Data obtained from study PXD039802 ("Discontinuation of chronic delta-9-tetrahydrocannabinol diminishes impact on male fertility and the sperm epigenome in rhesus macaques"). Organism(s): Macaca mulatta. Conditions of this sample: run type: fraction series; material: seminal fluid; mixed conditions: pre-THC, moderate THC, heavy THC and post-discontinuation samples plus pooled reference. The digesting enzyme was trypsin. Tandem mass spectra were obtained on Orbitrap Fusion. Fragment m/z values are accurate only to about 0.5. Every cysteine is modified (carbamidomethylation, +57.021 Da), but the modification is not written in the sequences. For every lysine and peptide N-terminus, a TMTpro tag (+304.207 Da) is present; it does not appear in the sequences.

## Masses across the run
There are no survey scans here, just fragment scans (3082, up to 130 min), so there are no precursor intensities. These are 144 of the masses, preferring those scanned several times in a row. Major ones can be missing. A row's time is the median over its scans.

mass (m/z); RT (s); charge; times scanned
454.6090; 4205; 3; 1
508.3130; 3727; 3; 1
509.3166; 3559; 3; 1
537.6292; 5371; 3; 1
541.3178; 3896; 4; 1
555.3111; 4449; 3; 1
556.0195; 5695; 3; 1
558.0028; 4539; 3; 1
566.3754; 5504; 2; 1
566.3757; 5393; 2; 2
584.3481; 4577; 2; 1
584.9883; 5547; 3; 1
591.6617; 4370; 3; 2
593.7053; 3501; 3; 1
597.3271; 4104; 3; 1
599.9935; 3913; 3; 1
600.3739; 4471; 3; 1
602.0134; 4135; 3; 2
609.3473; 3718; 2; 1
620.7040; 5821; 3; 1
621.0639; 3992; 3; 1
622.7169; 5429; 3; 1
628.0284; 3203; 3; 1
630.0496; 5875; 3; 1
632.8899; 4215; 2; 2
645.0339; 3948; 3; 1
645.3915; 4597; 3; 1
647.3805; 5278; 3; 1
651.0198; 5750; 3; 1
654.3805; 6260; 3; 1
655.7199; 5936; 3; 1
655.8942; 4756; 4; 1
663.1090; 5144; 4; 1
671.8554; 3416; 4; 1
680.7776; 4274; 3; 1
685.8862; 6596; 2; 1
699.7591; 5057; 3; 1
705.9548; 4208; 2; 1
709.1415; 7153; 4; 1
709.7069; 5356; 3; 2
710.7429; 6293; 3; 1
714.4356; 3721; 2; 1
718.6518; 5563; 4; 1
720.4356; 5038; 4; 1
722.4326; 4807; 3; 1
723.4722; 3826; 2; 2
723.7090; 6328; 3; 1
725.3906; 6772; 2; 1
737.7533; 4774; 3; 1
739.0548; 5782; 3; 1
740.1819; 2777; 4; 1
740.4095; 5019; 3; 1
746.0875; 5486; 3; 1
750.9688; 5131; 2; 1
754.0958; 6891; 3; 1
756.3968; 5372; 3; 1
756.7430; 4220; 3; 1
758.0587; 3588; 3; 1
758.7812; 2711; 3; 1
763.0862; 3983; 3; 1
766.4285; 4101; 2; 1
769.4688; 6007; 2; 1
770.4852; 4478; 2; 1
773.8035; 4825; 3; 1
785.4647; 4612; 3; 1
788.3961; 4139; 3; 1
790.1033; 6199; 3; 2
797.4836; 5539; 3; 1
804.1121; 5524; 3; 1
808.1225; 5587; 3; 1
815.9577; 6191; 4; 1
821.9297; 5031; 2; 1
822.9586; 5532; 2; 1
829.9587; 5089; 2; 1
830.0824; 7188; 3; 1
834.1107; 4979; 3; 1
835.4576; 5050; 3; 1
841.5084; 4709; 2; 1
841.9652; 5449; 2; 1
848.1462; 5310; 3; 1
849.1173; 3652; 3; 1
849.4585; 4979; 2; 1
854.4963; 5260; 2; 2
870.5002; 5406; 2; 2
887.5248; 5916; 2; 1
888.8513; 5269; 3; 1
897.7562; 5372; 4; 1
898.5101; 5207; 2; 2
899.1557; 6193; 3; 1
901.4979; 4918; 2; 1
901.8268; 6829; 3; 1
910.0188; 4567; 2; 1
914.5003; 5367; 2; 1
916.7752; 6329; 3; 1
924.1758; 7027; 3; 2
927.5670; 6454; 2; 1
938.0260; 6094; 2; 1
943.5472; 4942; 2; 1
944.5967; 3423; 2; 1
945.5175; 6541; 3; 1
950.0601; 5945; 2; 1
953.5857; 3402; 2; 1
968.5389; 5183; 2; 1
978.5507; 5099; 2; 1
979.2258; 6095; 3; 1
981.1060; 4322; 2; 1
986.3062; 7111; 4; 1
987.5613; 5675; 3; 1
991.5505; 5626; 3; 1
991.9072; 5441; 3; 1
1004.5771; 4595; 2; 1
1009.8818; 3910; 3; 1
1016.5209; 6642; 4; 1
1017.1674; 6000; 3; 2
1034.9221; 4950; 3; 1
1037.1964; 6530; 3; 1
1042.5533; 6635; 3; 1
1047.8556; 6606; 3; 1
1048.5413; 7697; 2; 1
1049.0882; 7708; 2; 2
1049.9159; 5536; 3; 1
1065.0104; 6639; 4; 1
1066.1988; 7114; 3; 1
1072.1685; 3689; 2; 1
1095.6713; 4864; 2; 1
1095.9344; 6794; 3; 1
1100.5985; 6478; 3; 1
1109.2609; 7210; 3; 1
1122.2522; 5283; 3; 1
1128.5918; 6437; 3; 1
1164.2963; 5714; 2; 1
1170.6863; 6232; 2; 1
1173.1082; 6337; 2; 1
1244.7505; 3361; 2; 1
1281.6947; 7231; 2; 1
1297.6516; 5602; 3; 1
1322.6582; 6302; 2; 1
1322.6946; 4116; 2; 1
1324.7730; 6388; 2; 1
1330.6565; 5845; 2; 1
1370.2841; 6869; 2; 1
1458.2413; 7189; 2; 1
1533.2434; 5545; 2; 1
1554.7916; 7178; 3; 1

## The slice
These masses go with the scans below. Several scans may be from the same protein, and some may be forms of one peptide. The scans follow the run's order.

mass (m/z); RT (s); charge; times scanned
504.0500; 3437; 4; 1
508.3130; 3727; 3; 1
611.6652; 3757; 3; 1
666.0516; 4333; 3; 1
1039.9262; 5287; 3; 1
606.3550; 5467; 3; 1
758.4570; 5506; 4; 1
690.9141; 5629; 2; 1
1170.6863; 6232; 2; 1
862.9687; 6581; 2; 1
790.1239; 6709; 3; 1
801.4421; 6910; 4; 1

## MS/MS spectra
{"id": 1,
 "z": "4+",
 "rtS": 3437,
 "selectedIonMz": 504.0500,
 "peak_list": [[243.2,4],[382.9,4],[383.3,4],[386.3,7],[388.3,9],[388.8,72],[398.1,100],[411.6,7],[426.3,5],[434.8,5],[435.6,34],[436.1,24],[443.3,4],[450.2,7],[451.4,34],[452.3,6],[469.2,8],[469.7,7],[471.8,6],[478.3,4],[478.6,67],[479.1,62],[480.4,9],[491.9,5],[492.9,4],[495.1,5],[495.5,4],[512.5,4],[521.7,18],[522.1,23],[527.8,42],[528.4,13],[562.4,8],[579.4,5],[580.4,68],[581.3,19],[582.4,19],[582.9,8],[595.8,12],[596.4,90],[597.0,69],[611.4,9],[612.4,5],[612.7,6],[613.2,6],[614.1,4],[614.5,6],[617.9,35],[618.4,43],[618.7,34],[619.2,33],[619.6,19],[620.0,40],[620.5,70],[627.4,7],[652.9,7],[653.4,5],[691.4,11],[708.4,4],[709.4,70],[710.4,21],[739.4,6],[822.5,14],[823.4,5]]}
Top candidate: KMWHLEEK (prob. 95%)
Marked peaks: 398.1 -> b4+++ | 596.4 -> b4++ | 709.4 -> y3 | 580.4 -> y2 | 527.8 -> b3++ | 451.4 -> y1 | 710.4 -> y3 isotope | 581.3 -> y2 isotope | 521.7 -> b7+++ | 822.5 -> y4 | 691.4 -> y3-H2O | 480.4 -> y5++ | 562.4 -> y2-H2O | 652.9 -> b5++ | 452.3 -> y1 isotope | 823.4 -> y4 isotope

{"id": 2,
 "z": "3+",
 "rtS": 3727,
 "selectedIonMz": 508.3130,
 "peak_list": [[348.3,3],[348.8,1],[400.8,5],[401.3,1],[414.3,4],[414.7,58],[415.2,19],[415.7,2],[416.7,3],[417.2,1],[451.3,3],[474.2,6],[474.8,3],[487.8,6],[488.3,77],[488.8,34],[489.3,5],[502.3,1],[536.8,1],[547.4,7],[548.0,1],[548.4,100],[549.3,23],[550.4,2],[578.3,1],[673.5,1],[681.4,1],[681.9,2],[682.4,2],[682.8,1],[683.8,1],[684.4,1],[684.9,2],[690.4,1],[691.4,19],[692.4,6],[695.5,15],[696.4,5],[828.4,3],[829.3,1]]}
Top candidate: SVSLHFPK (prob. 99%)
Marked peaks: 548.4 -> y2 | 488.3 -> b6++ | 414.7 -> b5++ | 549.3 -> y2 isotope | 691.4 -> b4 | 695.5 -> y3 | 692.4 -> b4 isotope | 696.4 -> y3 isotope | 451.3 -> y1 | 828.4 -> b5 | 416.7 -> y4++ | 348.3 -> y3++ | 829.3 -> b5 isotope

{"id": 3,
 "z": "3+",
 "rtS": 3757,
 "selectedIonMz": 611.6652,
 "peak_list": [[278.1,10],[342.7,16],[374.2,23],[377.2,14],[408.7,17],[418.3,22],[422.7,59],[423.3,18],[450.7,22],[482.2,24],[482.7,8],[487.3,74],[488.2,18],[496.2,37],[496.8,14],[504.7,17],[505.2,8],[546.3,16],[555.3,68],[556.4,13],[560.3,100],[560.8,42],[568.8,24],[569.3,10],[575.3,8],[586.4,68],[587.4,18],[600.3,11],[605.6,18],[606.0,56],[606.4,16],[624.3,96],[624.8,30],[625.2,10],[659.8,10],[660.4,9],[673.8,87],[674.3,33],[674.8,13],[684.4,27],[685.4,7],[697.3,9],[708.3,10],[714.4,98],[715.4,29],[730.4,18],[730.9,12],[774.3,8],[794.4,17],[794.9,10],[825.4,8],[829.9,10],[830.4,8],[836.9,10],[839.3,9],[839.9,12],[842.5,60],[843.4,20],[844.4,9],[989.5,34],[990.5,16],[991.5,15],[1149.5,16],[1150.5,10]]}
Top candidate: IHECFQQVLQAR (prob. 99%)
Marked peaks: 560.3 -> b6++ | 714.4 -> y6 | 624.3 -> b7++ | 673.8 -> b8++ | 487.3 -> y4 | 555.3 -> b2 | 586.4 -> y5 | 842.5 -> y7 | 422.7 -> b4++ | 606.0 -> p-H2O+++ | 496.2 -> b5++ | 989.5 -> y8 | 715.4 -> y6 isotope | 684.4 -> b3 | 374.2 -> y3 | 418.3 -> b1 | 843.4 -> y7 isotope | 587.4 -> y5 isotope | 488.2 -> y4 isotope | 730.4 -> b9++ | 794.4 -> b10++ | 342.7 -> b3++ | 990.5 -> y8 isotope | 1149.5 -> y9 | 556.4 -> b2 isotope | 829.9 -> b11++ | 1150.5 -> y9 isotope | 708.3 -> y11++ | 278.1 -> b2++ | 575.3 -> y9++ | 685.4 -> b3 isotope

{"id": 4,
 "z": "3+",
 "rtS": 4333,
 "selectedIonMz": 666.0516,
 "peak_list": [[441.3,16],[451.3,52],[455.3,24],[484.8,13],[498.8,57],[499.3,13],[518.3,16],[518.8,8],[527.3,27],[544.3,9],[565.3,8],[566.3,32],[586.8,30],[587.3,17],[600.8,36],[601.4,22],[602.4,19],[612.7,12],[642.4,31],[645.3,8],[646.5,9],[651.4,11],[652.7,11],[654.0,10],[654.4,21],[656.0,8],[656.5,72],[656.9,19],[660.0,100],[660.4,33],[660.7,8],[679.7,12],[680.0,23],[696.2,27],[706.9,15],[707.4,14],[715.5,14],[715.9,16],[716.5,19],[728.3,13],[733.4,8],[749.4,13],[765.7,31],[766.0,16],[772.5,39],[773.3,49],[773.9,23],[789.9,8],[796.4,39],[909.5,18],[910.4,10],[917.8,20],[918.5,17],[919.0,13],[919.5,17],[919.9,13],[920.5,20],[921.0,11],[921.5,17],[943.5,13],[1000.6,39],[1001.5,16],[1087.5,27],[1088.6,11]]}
Top candidate: IIALGHSGFETDK (prob. 99%)
Marked peaks: 660.0 -> p-H2O+++ | 656.5 -> b10-H2O++ | 498.8 -> b7++ | 451.3 -> y1 | 773.3 -> b12++ | 796.4 -> y4 | 1000.6 -> y6 | 772.5 -> b5 | 600.8 -> b9++ | 566.3 -> y2 | 527.3 -> b8++ or y12+++ | 1087.5 -> y7 | 455.3 -> b6++ | 909.5 -> b6 | 715.9 -> b11++ | 1001.5 -> y6 isotope | 715.5 -> b4 | 943.5 -> y5 | 1088.6 -> y7 isotope | 910.4 -> b6 isotope | 544.3 -> y7++ | 789.9 -> y12++ | 733.4 -> y11++

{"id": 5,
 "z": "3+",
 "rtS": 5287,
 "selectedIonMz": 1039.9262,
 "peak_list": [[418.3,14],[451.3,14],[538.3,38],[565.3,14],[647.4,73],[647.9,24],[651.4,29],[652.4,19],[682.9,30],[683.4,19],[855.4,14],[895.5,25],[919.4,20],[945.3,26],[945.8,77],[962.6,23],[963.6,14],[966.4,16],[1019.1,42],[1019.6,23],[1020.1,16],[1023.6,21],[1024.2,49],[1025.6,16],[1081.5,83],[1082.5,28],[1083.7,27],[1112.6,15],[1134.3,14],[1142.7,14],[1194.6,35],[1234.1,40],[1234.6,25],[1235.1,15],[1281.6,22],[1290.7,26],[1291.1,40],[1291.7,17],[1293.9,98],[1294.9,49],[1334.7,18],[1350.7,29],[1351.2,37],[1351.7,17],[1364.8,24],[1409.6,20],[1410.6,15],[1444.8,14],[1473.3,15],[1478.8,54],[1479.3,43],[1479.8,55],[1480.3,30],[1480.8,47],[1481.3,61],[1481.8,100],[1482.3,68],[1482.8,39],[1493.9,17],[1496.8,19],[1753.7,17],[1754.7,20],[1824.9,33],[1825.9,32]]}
Top candidate: IFSNEADLSGASQEAPLKLSK (prob. 99%)
Marked peaks: 1293.9 -> y6 | 1081.5 -> b7 | 647.4 -> y6++ | 1294.9 -> y6 isotope | 1019.1 -> y14++ | 1291.1 -> b19++ | 538.3 -> y2 | 1351.2 -> y20++ | 1194.6 -> b8 | 1824.9 -> b15 | 1825.9 -> b15 isotope | 682.9 -> y7++ | 651.4 -> y3 | 1082.5 -> b7 isotope | 1083.7 -> y4 | 895.5 -> b5 | 1234.6 -> b18++ | 1364.8 -> y7 | 962.6 -> y13++ | 1281.6 -> b9 | 919.4 -> y12++ | 1409.6 -> b11 | 1754.7 -> b14 isotope | 1496.8 -> b12 | 1334.7 -> b20++ | 1493.9 -> y8 | 1753.7 -> b14 | 966.4 -> b6 | 1112.6 -> y16++ | 1410.6 -> b11 isotope | 565.3 -> b2 | 451.3 -> y1 | 418.3 -> b1 | 855.4 -> y10++

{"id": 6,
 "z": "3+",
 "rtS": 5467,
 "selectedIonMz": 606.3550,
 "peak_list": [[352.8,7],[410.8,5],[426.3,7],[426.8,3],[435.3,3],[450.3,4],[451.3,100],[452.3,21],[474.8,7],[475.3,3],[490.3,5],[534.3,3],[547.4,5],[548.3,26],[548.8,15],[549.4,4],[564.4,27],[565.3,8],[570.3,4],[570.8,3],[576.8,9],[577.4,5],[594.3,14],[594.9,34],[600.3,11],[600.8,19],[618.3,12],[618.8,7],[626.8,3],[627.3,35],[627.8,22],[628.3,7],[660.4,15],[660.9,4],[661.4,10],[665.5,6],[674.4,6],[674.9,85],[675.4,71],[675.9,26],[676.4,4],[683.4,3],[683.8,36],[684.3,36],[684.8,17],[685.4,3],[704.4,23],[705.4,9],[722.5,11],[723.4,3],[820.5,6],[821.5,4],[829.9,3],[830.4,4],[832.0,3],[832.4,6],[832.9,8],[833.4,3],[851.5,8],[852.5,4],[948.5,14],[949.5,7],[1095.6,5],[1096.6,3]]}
Top candidate: M[Oxidation]LRNNFRNK (prob. 80%)
Marked peaks: 451.3 -> y1 | 684.3 -> b8++ | 627.3 -> y7++ or b7++ | 704.4 -> b3-NH3 or y3-NH3 | 548.8 -> y6++ or b6++ | 600.3 -> p-H2O+++ | 683.4 -> y8++ | 475.3 -> b5++

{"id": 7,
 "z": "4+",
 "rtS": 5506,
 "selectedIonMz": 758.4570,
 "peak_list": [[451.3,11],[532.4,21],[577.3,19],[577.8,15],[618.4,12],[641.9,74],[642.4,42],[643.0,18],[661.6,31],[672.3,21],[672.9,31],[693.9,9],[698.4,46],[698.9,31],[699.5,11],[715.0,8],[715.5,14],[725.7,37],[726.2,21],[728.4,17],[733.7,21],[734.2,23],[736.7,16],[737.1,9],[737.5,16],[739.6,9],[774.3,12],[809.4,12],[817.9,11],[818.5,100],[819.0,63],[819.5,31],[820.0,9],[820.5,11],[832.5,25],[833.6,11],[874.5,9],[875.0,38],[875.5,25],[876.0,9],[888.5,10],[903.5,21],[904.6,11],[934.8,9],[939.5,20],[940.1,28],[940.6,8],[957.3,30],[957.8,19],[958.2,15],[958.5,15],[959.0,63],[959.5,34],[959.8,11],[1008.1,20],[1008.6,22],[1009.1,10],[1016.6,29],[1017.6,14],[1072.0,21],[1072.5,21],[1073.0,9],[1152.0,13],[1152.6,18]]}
Top candidate: ITVVDALHEIPVKKGEGAEL (prob. 90%)
Marked peaks: 818.5 -> y10++ | 641.9 -> b9++ | 698.4 -> b10++ | 875.0 -> y11++ | 1016.6 -> b7 | 832.5 -> b5 | 903.5 -> b6 | 1008.1 -> y13++ | 939.5 -> y12++ | 577.3 -> b8++ | 1017.6 -> b7 isotope | 618.4 -> b3 | 833.6 -> b5 isotope | 904.6 -> b6 isotope

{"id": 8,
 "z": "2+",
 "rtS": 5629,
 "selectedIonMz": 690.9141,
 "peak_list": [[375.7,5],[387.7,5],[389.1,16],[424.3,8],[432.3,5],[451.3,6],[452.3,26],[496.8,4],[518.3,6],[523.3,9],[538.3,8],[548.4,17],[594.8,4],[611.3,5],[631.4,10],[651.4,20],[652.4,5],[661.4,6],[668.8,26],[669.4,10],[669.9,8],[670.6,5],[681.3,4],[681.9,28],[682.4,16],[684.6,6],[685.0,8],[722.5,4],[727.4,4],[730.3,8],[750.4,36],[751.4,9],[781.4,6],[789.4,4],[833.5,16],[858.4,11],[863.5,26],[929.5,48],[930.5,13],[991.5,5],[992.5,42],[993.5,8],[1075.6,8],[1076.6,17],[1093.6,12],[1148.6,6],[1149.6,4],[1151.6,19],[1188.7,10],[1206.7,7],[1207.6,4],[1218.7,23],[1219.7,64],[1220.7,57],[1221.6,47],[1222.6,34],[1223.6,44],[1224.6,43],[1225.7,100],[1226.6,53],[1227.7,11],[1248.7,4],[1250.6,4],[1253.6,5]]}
Top candidate: FAQVLETLR (prob. 99%)
Marked peaks: 929.5 -> y8 | 992.5 -> b6 | 750.4 -> b4 | 681.9 -> p-H2O++ | 452.3 -> b1 | 863.5 -> b5 | 651.4 -> b3 | 1076.6 -> b7-NH3 | 389.1 -> y3 | 930.5 -> y8 isotope | 1093.6 -> b7 | 858.4 -> y7 | 1188.7 -> b8-H2O | 631.4 -> y5 | 523.3 -> b2 | 751.4 -> b4 isotope | 424.3 -> a1 | 993.5 -> b6 isotope | 1075.6 -> b7-H2O | 730.3 -> y6 | 1206.7 -> b8 | 518.3 -> y4 | 652.4 -> b3 isotope | 722.5 -> a4 | 1207.6 -> b8 isotope

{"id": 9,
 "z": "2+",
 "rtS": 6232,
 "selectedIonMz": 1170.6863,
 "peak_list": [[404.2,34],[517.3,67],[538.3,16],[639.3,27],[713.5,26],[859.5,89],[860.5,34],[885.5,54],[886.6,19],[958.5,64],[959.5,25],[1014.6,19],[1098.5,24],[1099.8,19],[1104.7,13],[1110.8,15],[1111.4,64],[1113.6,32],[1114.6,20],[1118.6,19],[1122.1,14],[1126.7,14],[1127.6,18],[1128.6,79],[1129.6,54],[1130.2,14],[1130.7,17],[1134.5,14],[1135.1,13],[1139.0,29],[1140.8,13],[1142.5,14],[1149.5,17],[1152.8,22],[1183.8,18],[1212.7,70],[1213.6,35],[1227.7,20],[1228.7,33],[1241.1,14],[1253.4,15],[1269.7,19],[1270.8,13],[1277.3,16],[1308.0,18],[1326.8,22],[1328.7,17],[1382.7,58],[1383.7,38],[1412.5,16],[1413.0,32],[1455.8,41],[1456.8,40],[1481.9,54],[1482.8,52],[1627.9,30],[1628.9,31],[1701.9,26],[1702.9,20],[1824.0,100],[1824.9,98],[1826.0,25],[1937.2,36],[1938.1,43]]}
Top candidate: VLPVGDEVVGIVGYTSK (prob. 99%)
Marked peaks: 1824.0 -> y15 | 1824.9 -> y15 isotope | 859.5 -> y5 | 1128.6 -> y8 | 1212.7 -> b9 | 517.3 -> b2 | 958.5 -> y6 | 1382.7 -> b11 | 1129.6 -> y8 isotope | 885.5 -> b6 | 1481.9 -> b12 | 1482.8 -> b12 isotope | 1938.1 -> y16 isotope | 1455.8 -> y11 | 1456.8 -> y11 isotope | 1383.7 -> b11 isotope | 1937.2 -> y16 | 1213.6 -> b9 isotope | 860.5 -> y5 isotope | 404.2 -> b1 | 1113.6 -> b8 | 1628.9 -> y13 isotope | 1627.9 -> y13 | 639.3 -> y3 | 713.5 -> b4 | 1701.9 -> b14 | 959.5 -> y6 isotope | 1326.8 -> y10 | 1702.9 -> b14 isotope | 1114.6 -> b8 isotope | 1227.7 -> y9 | 1014.6 -> b7 | 1269.7 -> b10 | 886.6 -> b6 isotope | 538.3 -> y2 | 1270.8 -> b10 isotope

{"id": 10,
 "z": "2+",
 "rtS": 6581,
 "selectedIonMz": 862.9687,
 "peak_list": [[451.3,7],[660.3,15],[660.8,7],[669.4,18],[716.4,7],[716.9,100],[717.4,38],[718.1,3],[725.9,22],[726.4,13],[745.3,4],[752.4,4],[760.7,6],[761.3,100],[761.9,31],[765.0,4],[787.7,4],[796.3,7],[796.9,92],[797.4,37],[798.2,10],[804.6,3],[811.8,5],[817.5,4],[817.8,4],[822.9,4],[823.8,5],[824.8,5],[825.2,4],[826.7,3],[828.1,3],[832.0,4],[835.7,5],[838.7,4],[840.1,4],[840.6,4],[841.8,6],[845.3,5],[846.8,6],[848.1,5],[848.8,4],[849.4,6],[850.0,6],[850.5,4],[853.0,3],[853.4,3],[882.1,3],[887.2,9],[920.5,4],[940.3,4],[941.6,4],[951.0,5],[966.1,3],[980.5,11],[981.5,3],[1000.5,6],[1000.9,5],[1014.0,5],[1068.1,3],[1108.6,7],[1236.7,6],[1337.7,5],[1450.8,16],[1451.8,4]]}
Top candidate: no reliable match

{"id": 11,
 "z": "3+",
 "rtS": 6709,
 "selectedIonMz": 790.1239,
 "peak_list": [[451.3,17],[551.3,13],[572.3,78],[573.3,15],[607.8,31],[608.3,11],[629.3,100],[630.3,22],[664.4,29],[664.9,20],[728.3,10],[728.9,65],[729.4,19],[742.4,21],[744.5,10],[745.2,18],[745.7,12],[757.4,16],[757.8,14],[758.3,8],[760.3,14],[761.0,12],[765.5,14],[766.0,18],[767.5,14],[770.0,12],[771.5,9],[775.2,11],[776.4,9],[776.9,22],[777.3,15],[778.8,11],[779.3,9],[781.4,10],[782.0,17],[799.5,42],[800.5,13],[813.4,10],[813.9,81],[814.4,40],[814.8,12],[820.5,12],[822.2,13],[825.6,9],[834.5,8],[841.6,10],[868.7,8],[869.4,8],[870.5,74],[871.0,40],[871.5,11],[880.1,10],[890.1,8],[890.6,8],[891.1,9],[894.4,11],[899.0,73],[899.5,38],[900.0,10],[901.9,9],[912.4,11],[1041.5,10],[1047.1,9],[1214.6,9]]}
Top candidate: LLDVNNQLLELGIGPGAATR (prob. 90%)
Marked peaks: 629.3 -> y7 | 813.9 -> b12++ | 572.3 -> y6 | 870.5 -> b13++ | 899.0 -> b14++ | 728.9 -> b10++ | 799.5 -> y9 | 607.8 -> b8++ | 630.3 -> y7 isotope | 742.4 -> y8 | 573.3 -> y6 isotope | 800.5 -> y9 isotope | 781.4 -> y9-H2O | 1041.5 -> y11 | 1214.6 -> b8 | 1047.1 -> b18++ | 890.1 -> b14-H2O++

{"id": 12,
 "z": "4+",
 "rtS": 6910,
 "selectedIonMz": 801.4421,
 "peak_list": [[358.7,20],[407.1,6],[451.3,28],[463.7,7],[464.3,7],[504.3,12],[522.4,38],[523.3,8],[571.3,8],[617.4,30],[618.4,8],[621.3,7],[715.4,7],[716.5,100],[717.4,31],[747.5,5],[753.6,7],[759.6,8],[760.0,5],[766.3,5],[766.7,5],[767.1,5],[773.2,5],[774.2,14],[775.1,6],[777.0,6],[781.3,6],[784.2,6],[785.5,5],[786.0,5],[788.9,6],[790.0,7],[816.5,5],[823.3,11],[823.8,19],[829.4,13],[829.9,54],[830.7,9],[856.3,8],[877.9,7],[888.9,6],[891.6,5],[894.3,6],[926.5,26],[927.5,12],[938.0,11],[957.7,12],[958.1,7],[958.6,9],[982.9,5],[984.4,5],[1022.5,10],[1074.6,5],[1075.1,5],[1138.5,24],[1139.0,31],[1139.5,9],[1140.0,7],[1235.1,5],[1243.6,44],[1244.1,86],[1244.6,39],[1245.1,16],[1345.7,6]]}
Top candidate: not identified

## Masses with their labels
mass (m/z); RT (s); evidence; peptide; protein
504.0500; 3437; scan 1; KMWHLEEK; Alpha-1-antitrypsin (A0A5F8ANV5)
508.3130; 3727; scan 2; SVSLHFPK; Alpha-1-antitrypsin (A0A5F8ANV5)
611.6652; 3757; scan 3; IHECFQQVLQAR; Alpha-1-antitrypsin (A0A5F8ANV5)
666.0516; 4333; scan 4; IIALGHSGFETDK; NT5E
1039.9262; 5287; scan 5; IFSNEADLSGASQEAPLKLSK; Alpha-1-antitrypsin (A0A5F8ANV5)
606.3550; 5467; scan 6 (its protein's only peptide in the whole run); M[Oxidation]LRNNFRNK (uncertain); SLC25A4, if the peptide is right (rests on one peptide)
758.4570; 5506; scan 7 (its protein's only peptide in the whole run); ITVVDALHEIPVKKGEGAEL; IGFBP7 (rests on one peptide)
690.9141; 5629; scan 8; FAQVLETLR; SGSH
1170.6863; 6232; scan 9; VLPVGDEVVGIVGYTSK; NT5E
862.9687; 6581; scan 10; unassigned; -
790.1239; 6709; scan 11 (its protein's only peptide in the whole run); LLDVNNQLLELGIGPGAATR; AGRN (rests on one peptide)
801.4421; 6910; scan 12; unassigned; -

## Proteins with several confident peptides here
- Scans 1, 2, 3 and 5: 4 peptides of Alpha-1-antitrypsin (LOC701220, A0A5F8ANV5). These scans cover residues 119-130, 284-291, 308-315 and 336-356 of its 419 residues.
- Scans 4 and 9: 2 peptides of 5'-nucleotidase (NT5E, F7GPZ7). These scans cover residues 163-179 and 215-227 of its 574 residues.